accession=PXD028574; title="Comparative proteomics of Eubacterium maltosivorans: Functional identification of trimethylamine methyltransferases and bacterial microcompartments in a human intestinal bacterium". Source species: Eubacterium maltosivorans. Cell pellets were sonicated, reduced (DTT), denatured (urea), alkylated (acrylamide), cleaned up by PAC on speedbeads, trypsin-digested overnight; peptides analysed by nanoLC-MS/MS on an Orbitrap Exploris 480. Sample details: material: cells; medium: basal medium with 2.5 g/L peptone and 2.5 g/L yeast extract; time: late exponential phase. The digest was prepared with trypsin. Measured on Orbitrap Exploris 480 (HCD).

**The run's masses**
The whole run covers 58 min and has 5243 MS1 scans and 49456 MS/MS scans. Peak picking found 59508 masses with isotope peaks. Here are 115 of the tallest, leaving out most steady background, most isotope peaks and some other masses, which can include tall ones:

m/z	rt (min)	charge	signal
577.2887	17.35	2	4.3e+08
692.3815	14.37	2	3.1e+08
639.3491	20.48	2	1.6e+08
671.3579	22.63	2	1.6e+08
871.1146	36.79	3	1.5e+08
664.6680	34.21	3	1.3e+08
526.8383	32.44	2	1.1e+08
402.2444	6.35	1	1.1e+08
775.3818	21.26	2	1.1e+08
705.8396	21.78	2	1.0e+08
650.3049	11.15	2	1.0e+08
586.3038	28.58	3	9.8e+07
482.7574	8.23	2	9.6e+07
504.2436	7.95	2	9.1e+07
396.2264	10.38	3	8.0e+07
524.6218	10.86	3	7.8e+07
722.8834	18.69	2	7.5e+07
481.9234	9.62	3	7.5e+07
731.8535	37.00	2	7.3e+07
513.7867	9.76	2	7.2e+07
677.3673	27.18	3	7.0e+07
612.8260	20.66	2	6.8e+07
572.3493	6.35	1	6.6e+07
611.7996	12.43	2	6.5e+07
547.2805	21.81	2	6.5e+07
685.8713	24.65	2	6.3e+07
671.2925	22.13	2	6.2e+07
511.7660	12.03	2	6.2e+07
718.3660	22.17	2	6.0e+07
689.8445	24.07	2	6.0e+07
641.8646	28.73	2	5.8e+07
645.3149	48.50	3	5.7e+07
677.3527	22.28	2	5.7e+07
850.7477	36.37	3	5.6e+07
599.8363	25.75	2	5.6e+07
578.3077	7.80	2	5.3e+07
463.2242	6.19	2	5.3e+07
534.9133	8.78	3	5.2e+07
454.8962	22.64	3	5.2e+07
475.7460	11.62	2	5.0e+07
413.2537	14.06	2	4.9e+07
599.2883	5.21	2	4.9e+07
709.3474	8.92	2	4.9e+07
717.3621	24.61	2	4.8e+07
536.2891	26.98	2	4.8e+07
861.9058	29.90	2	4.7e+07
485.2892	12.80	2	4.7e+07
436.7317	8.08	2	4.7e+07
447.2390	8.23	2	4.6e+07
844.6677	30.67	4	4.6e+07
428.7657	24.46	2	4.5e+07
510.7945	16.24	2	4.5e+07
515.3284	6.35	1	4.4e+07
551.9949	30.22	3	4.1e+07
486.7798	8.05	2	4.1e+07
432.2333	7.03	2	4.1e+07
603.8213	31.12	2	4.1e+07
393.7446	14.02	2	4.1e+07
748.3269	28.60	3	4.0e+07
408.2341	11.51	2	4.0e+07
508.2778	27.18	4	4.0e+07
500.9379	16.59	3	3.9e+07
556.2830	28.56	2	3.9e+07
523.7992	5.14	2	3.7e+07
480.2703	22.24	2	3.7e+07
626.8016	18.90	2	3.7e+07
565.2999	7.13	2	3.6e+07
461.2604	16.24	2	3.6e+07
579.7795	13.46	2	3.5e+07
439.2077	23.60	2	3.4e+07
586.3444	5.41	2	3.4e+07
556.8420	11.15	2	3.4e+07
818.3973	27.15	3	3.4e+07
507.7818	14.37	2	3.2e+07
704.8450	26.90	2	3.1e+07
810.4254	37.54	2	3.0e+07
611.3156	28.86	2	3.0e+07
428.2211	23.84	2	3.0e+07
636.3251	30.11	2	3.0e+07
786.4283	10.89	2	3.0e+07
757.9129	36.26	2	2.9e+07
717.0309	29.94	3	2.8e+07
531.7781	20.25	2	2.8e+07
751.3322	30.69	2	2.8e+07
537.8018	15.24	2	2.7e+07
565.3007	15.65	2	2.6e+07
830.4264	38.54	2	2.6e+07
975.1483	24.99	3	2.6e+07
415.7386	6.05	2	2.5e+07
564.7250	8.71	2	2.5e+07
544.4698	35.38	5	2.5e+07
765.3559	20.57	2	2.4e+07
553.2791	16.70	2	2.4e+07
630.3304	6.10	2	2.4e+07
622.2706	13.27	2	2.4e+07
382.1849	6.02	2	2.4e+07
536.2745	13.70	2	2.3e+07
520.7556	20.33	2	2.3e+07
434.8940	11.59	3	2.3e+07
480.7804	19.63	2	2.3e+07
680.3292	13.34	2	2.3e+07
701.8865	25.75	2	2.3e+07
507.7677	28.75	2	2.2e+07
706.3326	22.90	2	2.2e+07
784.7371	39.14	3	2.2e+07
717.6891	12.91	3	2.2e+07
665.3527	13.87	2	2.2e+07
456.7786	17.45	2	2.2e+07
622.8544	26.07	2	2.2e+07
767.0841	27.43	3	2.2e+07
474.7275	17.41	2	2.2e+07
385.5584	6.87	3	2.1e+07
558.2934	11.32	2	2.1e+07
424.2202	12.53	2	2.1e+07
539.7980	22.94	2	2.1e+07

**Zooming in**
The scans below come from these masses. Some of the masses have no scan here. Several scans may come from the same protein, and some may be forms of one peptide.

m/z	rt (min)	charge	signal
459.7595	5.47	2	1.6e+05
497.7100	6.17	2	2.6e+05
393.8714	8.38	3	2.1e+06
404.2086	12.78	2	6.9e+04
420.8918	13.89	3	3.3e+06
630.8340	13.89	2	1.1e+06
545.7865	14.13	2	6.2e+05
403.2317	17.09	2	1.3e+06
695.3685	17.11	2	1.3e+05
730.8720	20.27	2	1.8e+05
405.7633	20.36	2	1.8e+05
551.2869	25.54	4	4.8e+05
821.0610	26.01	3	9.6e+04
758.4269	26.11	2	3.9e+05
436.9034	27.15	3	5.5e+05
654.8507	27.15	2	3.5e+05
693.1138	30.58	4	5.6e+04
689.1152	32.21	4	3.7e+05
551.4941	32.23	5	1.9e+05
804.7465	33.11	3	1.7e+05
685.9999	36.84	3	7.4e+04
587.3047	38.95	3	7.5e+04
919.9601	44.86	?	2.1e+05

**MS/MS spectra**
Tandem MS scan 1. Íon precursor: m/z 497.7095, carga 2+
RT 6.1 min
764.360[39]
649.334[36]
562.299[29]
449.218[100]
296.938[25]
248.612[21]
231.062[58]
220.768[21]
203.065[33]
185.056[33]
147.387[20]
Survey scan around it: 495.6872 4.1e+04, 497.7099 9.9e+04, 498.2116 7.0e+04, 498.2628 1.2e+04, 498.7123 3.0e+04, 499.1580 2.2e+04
Possible sequences:
1) DDDSIGC[Propionamide]AK	70%
Source protein: UPF0210 protein CPZ25_004970 (CPZ25_004970, A0A2A5T9U1), if the peptide is right
Assigned peaks:
449.218,y4
562.299,y5 +I
649.334,y6 +S
764.360,y7 +D
231.062,b2 +DD
203.065,a2

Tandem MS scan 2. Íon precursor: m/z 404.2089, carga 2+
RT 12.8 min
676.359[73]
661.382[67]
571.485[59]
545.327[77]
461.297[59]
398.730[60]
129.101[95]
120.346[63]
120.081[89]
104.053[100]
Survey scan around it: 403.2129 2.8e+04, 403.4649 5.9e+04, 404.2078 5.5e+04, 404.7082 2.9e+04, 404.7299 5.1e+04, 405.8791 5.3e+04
Possible sequences:
1) MMGEIVK	80%
Source protein: UPF0210 protein CPZ25_004970 (CPZ25_004970, A0A2A5T9U1), if the peptide is right
Assigned peaks:
545.327,y5
676.359,y6 +M
129.101,y1-H2O
104.053,imm M

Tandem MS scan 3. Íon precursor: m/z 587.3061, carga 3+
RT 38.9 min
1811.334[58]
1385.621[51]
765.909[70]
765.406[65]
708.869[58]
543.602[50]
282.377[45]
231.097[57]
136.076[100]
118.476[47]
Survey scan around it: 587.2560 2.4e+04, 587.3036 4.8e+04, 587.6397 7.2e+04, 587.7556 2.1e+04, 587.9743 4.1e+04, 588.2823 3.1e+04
Possible sequences:
1) TEIDLIGIAEEMNRR	60%
Source protein: 4-hydroxy-3-methylbut-2-en-1-yl diphosphate synthase (flavodoxin) (ispG, A0A4P9C3W8), if the peptide is right
Assigned peaks:
708.869,y12^2+
765.406,y13^2+ +I
231.097,b2 +TE
765.909,y13^2+ iso1

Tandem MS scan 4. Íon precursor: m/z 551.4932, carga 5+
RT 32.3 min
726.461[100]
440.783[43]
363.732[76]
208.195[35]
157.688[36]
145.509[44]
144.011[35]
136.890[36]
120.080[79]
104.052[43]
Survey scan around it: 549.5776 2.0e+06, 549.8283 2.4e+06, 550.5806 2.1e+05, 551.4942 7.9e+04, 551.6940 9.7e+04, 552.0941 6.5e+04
Possible sequences:
1) MAEHLVSQGERIETEFGIPIVNKR	60%
Source protein: UPF0210 protein CPZ25_004970 (CPZ25_004970, A0A2A5T9U1), if the peptide is right
Assigned peaks:
726.461,y6
363.732,y6^2+
104.052,imm M
120.080,imm F

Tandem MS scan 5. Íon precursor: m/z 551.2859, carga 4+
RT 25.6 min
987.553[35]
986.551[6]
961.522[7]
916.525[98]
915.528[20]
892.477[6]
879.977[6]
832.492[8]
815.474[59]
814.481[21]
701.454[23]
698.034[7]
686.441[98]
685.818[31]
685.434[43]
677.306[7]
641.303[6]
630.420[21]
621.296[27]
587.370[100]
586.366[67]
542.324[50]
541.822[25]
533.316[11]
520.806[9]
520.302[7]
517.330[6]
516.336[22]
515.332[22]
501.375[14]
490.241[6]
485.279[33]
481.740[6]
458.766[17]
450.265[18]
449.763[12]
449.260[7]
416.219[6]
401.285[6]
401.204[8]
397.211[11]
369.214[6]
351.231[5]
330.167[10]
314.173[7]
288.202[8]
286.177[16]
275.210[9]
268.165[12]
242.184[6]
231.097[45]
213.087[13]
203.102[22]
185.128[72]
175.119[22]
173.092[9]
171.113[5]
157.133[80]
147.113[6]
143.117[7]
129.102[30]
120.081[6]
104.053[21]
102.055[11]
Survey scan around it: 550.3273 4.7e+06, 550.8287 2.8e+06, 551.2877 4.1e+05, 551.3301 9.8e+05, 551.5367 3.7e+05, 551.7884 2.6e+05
Possible sequences:
1) ALEKHQNASFDEMAEIIKK	99%
Source protein: UPF0210 protein CPZ25_004970 (CPZ25_004970, A0A2A5T9U1)
Assigned peaks:
147.113,y1 +K
275.210,y2 +K
501.375,y4 +II
630.420,y5 +E
701.454,y6 +A
351.231,y6^2+
832.492,y7 +M
961.522,y8 +E
185.128,b2 +AL
314.173,b3 +E
892.477,b8
621.296,b11^2+ +SFD
685.818,b12^2+ +E
129.102,y1-H2O
814.481,y7-H2O
815.474,y7-NH3
481.740,b9-NH3^2+
677.306,b12-NH3^2+
157.133,a2
286.177,a3
102.055,imm E
104.053,imm M
120.081,imm F
Probable second peptide in the scan: LATEVANILR, 2+, precursor 550.33. Ions: y1 175.119, y2 288.202, y3 401.285, y4 515.332, y5 586.366, y6 685.434, y8 915.528

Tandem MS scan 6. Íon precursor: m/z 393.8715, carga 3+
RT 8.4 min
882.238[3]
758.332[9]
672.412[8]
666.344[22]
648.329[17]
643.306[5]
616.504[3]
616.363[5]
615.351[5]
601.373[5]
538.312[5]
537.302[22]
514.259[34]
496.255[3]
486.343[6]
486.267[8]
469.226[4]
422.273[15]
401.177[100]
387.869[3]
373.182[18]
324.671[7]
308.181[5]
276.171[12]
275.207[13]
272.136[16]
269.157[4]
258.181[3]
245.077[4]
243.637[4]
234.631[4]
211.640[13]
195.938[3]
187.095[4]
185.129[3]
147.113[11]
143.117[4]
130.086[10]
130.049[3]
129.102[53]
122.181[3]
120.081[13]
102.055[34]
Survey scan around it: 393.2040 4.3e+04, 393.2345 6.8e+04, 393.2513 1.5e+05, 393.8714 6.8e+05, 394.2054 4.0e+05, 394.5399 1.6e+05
Possible sequences:
1) RDEIEDFKK	99%
Source protein: Lactate dehydrogenase (CPZ25_012610, A0A4P9C944)
Assigned peaks:
147.113,y1 +K
275.207,y2 +K
422.273,y3 +F
211.640,y3^2+
537.302,y4 +D
269.157,y4^2+
666.344,y5 +E
272.136,b2 +RD
401.177,b3 +E
514.259,b4 +I
643.306,b5 +E
758.332,b6 +D
129.102,y1-H2O
130.086,y1-NH3
258.181,y2-NH3
648.329,y5-H2O
324.671,y5-H2O^2+
496.255,b4-H2O
373.182,a3
486.267,a4
387.869,p-H2O^3+
245.077,int(DE)
276.171,int(FK)
102.055,imm E
120.081,imm F

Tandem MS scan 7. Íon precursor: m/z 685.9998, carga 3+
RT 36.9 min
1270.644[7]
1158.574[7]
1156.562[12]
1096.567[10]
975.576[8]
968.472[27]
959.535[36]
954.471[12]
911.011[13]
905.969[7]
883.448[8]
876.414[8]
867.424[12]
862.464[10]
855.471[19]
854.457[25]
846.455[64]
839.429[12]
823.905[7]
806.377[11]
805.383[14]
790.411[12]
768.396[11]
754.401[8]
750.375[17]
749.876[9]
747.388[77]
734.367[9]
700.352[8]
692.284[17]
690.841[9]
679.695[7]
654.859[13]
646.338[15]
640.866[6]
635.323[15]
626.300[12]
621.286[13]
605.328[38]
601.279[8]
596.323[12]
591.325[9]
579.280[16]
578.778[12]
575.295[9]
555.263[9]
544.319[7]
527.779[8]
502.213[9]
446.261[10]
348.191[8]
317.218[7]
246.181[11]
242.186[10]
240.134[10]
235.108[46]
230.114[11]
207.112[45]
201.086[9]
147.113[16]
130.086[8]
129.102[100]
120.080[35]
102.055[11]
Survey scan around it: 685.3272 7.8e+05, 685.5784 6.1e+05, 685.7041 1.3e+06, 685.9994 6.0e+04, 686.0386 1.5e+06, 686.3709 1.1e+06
Possible sequences: no confident match
Seems to contain ions of: SFIKEYAEKLVTAEEAVK, 3+, precursor 685.70. Ions: y1 147.113, b2 235.108, y2 246.181, y3 317.218, b3 348.191, y4 446.261, b5 605.328, y6 646.338, y7 747.388, b6 768.396, b7 839.429, y8 846.455, y9 959.535, b8 968.472, b9 1096.567

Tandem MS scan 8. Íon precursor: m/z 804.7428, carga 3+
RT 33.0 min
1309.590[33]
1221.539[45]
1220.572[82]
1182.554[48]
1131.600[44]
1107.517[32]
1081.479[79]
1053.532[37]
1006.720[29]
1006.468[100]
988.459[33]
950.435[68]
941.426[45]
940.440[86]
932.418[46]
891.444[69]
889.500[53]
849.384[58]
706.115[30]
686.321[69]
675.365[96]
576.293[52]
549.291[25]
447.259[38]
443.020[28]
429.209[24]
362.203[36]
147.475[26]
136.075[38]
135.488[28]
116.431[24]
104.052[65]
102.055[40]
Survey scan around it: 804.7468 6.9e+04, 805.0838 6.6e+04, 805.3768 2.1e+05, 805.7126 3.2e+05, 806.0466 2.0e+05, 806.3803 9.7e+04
Possible sequences:
1) GVTHSSLEEIEVNQTLAEISQK	90%
Source protein: DeoR/GlpR transcriptional regulator (CPZ25_001235, A0A4P9C5Z2)
Assigned peaks:
362.203,y3 +SQK
675.365,y6 +AEI
889.500,y8 +TL
1131.600,y10 +NQ
940.440,b9
1053.532,b10 +I
1182.554,b11 +E
102.055,imm E
Probable second peptide in the scan: NKGEWAYTMIDVDSEVESNVK, 3+, precursor 805.38. Ions: b4 429.209, y4 447.259, b6 686.321, b7 849.384, y8 891.444, b8 950.435, y9 1006.468, b9 1081.479, b11 1309.590

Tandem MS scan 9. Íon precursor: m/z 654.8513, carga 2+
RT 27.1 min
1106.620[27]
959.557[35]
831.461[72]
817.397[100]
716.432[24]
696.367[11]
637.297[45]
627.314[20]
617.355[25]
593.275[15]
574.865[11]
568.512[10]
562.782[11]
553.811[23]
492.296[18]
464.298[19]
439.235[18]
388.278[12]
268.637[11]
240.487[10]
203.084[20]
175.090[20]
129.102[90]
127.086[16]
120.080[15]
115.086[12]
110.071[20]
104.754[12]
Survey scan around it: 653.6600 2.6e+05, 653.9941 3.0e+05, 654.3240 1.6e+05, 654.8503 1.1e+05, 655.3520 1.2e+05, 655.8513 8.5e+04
Possible sequences:
1) AMFKDVLETVR	99%
Source protein: UPF0210 protein CPZ25_004970 (CPZ25_004970, A0A2A5T9U1)
Assigned peaks:
617.355,y5
716.432,y6 +V
831.461,y7 +D
959.557,y8 +K
1106.620,y9 +F
553.811,y9^2+
203.084,b2 +AM
593.275,b5 +FKD
175.090,a2
120.080,imm F

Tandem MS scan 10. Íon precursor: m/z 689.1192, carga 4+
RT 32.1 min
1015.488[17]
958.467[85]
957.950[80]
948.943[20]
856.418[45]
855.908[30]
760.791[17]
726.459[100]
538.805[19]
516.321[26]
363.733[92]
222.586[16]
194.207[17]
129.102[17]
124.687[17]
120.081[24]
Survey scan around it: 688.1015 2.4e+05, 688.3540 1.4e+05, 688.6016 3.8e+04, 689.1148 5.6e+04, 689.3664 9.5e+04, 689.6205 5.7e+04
Possible sequences:
1) MAEHLVSQGERIETEFGIPIVNKR	60%
Source protein: UPF0210 protein CPZ25_004970 (CPZ25_004970, A0A2A5T9U1), if the peptide is right
Assigned peaks:
516.321,y4
726.459,y6 +PI
363.733,y6^2+
855.908,b15^2+
957.950,b17^2+ +FG
948.943,b17-H2O^2+
120.081,imm F

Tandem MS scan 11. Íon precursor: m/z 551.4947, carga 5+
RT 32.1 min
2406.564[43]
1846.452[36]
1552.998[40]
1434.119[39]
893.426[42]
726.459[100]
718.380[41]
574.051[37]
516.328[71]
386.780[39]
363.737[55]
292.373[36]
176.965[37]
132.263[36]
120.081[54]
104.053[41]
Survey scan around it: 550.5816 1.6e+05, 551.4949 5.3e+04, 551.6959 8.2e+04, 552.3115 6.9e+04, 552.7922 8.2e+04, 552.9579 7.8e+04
Possible sequences:
1) MAEHLVSQGERIETEFGIPIVNKR	60%
Source protein: UPF0210 protein CPZ25_004970 (CPZ25_004970, A0A2A5T9U1), if the peptide is right
Assigned peaks:
516.328,y4
726.459,y6 +PI
363.737,y6^2+
104.053,imm M
120.081,imm F

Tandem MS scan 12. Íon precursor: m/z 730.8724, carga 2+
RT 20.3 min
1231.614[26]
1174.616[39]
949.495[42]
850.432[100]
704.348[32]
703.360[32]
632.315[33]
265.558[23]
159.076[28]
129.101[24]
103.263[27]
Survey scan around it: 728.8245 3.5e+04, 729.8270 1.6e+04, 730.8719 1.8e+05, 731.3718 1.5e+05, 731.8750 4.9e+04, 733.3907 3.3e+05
Possible sequences:
1) TGAGPQVFAADEAVK	99%
Source protein: Propanediol utilization microcompartment protein PduB (CPZ25_010725, A0A4P9C8C6)
Assigned peaks:
632.315,y6
703.360,y7 +A
850.432,y8 +F
949.495,y9 +V
1174.616,y11 +PQ
1231.614,y12 +G
159.076,b2 +TG
129.101,y1-H2O

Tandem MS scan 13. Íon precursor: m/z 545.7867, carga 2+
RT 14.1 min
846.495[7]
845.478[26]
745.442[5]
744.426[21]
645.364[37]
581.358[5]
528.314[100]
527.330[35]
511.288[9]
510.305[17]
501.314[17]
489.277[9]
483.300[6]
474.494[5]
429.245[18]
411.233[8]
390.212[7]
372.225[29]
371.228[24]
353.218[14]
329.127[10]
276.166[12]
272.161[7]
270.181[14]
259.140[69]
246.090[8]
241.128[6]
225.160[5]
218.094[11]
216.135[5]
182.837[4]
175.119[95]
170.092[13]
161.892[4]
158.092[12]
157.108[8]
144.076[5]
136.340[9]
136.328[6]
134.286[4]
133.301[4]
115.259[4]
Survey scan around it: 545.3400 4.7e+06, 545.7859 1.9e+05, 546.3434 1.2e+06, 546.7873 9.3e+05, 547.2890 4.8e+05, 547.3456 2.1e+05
Possible sequences:
1) NMTVGVVGTGR	99%
Source protein: Lactate dehydrogenase (CPZ25_012610, A0A4P9C944)
Assigned peaks:
175.119,y1 +R
390.212,y4 +GTG
489.277,y5 +V
645.364,y7 +GV
744.426,y8 +V
845.478,y9 +T
246.090,b2 +NM
157.108,y1-H2O
158.092,y1-NH3
329.127,b3-H2O
218.094,a2

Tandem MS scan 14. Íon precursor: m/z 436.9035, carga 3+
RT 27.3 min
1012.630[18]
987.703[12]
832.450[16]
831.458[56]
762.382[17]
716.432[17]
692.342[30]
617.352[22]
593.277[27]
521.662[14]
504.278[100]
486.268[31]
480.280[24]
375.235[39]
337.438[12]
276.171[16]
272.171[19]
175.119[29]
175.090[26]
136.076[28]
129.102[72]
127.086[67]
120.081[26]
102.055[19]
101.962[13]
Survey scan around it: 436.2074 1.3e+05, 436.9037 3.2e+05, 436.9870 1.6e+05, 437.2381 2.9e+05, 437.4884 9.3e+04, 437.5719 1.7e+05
Same neutral mass as scan 9, at another charge and at about the same time. The peaks in common include that scan's b5, y6 and y7.
Possible sequences:
1) AMFKDVLETVR	99%
Source protein: UPF0210 protein CPZ25_004970 (CPZ25_004970, A0A2A5T9U1)
Assigned peaks:
175.119,y1 +R
375.235,y3 +TV
504.278,y4 +E
716.432,y6 +VL
831.458,y7 +D
480.280,y8^2+ +K
593.277,b5
692.342,b6 +V
486.268,y4-H2O
175.090,a2
276.171,int(FK)
102.055,imm E
120.081,imm F

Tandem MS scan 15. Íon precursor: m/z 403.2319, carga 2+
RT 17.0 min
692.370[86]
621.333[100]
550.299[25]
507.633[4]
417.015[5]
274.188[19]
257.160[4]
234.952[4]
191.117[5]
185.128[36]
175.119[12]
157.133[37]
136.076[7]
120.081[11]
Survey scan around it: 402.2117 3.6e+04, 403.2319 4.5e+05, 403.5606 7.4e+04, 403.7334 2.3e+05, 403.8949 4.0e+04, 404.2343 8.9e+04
Possible sequences:
1) IAAFEVR	99%
Source protein: Lactate dehydrogenase (CPZ25_012610, A0A4P9C944)
Assigned peaks:
175.119,y1 +R
274.188,y2 +V
550.299,y4 +FE
621.333,y5 +A
692.370,y6 +A
185.128,b2 +IA
257.160,y2-NH3
157.133,a2
120.081,imm F

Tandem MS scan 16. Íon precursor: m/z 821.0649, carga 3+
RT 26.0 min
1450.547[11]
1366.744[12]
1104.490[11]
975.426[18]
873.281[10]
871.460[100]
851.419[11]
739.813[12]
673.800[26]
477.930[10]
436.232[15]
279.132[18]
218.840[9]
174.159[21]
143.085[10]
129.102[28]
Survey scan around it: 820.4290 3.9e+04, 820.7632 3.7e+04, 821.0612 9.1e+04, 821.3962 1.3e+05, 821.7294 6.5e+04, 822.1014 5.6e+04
Possible sequences:
1) SGSSHEYNIQKDMLPLVGDGASR	60%
Source protein: M18 family aminopeptidase (CPZ25_019475, A0A4V1GMI5), if the peptide is right
Assigned peaks:
871.460,y9
436.232,y9^2+
975.426,b9
673.800,b12^2+ +QKD

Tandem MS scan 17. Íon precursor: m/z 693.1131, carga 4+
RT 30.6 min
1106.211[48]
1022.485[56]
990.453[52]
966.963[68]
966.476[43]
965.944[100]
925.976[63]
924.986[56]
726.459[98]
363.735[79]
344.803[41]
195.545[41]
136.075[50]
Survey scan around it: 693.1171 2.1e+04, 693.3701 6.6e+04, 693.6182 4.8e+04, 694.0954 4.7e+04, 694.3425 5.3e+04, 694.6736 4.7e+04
Possible sequences:
1) M[Oxidation]AEHLVSQGERIETEFGIPIVNKR	60%
Source protein: UPF0210 protein CPZ25_004970 (CPZ25_004970, A0A2A5T9U1), if the peptide is right
Assigned peaks:
726.459,y6
363.735,y6^2+
965.944,b17^2+
1022.485,b18^2+ +I

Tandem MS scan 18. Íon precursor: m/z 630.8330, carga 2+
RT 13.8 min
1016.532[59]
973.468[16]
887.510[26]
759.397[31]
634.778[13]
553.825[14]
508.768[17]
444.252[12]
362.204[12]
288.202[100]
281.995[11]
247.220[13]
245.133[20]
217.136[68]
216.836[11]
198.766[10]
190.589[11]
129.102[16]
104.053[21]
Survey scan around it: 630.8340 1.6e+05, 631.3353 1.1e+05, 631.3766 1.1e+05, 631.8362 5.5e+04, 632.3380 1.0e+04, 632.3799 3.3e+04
Possible sequences:
1) MIEKENLDIR	90%
Source protein: UPF0210 protein CPZ25_004970 (CPZ25_004970, A0A2A5T9U1)
Assigned peaks:
288.202,y2 +IR
759.397,y6
887.510,y7 +K
444.252,y7^2+
1016.532,y8 +E
508.768,y8^2+
245.133,b2 +MI
973.468,b8
217.136,a2
104.053,imm M

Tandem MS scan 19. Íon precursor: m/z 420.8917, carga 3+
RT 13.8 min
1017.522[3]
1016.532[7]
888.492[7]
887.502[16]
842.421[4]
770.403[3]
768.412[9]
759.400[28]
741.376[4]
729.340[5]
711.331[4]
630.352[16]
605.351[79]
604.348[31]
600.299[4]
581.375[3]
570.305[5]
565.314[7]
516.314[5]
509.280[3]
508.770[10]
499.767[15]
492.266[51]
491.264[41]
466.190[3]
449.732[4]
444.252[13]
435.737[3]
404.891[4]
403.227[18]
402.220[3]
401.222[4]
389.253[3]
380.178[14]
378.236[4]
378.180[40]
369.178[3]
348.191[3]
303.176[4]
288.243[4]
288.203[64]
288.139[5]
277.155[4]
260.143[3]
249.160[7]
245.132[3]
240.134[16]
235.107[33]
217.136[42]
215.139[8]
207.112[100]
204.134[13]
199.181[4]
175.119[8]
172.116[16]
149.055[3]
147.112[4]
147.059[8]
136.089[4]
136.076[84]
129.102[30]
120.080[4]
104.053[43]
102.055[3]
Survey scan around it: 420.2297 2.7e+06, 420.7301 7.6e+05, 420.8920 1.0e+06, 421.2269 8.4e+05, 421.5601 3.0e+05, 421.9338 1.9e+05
The same neutral mass as scan 18, at another charge and at about the same time. Shared peaks include that scan's b2, y2, y6, y7, y7^2+, y8 and y8^2+.
Possible sequences:
1) MIEKENLDIR	99%
Source protein: UPF0210 protein CPZ25_004970 (CPZ25_004970, A0A2A5T9U1)
Assigned peaks:
175.119,y1 +R
288.203,y2 +I
403.227,y3 +D
516.314,y4 +L
630.352,y5 +N
759.400,y6 +E
887.502,y7 +K
444.252,y7^2+
1016.532,y8 +E
508.770,y8^2+
565.314,y9^2+ +I
245.132,b2 +MI
435.737,y7-NH3^2+
499.767,y8-H2O^2+
217.136,a2
102.055,imm E
104.053,imm M

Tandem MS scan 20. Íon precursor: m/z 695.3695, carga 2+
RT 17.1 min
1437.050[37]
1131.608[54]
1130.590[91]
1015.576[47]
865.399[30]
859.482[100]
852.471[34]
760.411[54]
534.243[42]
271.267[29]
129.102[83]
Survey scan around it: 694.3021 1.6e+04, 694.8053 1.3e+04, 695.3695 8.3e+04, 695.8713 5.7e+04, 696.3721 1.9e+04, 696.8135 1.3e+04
Possible sequences:
1) MKDGVVLINC[Propionamide]AR	35%
Source protein: Lactate dehydrogenase (CPZ25_012610, A0A4P9C944), if the peptide is right
Assigned peaks:
534.243,y4
760.411,y6 +LI
859.482,y7 +V
1015.576,y9 +GV
1130.590,y10 +D

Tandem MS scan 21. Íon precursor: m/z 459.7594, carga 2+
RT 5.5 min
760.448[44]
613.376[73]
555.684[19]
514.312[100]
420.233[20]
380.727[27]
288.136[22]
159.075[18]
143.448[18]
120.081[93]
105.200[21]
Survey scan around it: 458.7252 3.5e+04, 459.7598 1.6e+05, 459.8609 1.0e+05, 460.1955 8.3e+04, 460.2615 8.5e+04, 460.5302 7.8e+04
Possible sequences:
1) GTFVNRPK	90%
Source protein: GntR family transcriptional regulator (CPZ25_002175, A0A4P9C4B6)
Assigned peaks:
514.312,y4
613.376,y5 +V
760.448,y6 +F
380.727,y6^2+
159.075,b2 +GT
288.136,b3-H2O
120.081,imm F

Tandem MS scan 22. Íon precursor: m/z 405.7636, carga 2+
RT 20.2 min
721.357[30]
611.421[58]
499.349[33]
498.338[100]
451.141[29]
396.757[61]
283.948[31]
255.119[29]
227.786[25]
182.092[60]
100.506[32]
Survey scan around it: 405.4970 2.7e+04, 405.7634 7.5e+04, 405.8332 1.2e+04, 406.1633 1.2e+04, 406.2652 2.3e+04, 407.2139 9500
Possible sequences:
1) QALPLIR	90%
Source protein: Phenylacetate-coenzyme A ligase (CPZ25_004270, A0A4P9C567)
Assigned peaks:
498.338,y4
611.421,y5 +L
182.092,b2-H2O
396.757,p-H2O^2+

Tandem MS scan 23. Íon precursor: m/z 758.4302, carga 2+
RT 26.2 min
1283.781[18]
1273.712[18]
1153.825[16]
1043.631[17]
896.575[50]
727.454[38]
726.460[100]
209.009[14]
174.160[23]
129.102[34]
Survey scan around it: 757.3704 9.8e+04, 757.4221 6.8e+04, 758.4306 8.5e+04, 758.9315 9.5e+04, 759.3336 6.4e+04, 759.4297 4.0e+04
Possible sequences:
1) IETEFGIPIVNKR	90%
Source protein: UPF0210 protein CPZ25_004970 (CPZ25_004970, A0A2A5T9U1)
Assigned peaks:
726.460,y6
896.575,y8 +GI
1043.631,y9 +F
1273.712,y11 +TE

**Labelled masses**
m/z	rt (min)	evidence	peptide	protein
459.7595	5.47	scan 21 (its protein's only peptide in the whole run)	GTFVNRPK	GntR family transcriptional regulator (A0A4P9C4B6) (rests on one peptide)
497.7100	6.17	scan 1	DDDSIGC[Propionamide]AK (uncertain)	UPF0210 protein CPZ25_004970 (A0A2A5T9U1), if the peptide is right
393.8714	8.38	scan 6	RDEIEDFKK	Lactate dehydrogenase (A0A4P9C944)
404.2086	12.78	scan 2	MMGEIVK (uncertain)	UPF0210 protein CPZ25_004970 (A0A2A5T9U1), if the peptide is right
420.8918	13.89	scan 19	MIEKENLDIR	UPF0210 protein CPZ25_004970 (A0A2A5T9U1)
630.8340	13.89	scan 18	MIEKENLDIR	UPF0210 protein CPZ25_004970 (A0A2A5T9U1)
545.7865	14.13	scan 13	NMTVGVVGTGR	Lactate dehydrogenase (A0A4P9C944)
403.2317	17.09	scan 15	IAAFEVR	Lactate dehydrogenase (A0A4P9C944)
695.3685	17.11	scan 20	MKDGVVLINC[Propionamide]AR (only a guess)	Lactate dehydrogenase (A0A4P9C944), if the peptide is right
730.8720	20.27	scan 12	TGAGPQVFAADEAVK	Propanediol utilization microcompartment protein PduB (A0A4P9C8C6)
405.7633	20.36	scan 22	QALPLIR	Phenylacetate-coenzyme A ligase (A0A4P9C567)
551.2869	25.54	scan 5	ALEKHQNASFDEMAEIIKK	UPF0210 protein CPZ25_004970 (A0A2A5T9U1)
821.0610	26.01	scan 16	SGSSHEYNIQKDMLPLVGDGASR (uncertain)	M18 family aminopeptidase (A0A4V1GMI5), if the peptide is right
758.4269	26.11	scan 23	IETEFGIPIVNKR	UPF0210 protein CPZ25_004970 (A0A2A5T9U1)
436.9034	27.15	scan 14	AMFKDVLETVR	UPF0210 protein CPZ25_004970 (A0A2A5T9U1)
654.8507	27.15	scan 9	AMFKDVLETVR	UPF0210 protein CPZ25_004970 (A0A2A5T9U1)
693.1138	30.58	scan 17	M[Oxidation]AEHLVSQGERIETEFGIPIVNKR (uncertain)	UPF0210 protein CPZ25_004970 (A0A2A5T9U1), if the peptide is right
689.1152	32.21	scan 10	MAEHLVSQGERIETEFGIPIVNKR (uncertain)	UPF0210 protein CPZ25_004970 (A0A2A5T9U1), if the peptide is right
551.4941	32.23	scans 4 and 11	MAEHLVSQGERIETEFGIPIVNKR (uncertain)	UPF0210 protein CPZ25_004970 (A0A2A5T9U1), if the peptide is right
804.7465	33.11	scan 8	GVTHSSLEEIEVNQTLAEISQK	DeoR/GlpR transcriptional regulator (A0A4P9C5Z2)
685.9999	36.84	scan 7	no label	-
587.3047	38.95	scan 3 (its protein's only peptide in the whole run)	TEIDLIGIAEEMNRR (uncertain)	ispG, if the peptide is right (rests on one peptide)
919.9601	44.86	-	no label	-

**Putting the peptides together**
- Scans 5, 9, 14, 18, 19 and 23: 4 peptides of UPF0210 protein CPZ25_004970 (CPZ25_004970, A0A2A5T9U1). These scans cover residues 2-22, 63-75 and 227-245 of its 452 residues. Scans 1, 2, 4, 10, 11 and 17 may belong here too.
- Scans 6, 13 and 15: 3 peptides of Lactate dehydrogenase (CPZ25_012610, A0A4P9C944). These scans cover residues 4-19 and 144-154 of its 328 residues. Scan 20 may belong here too.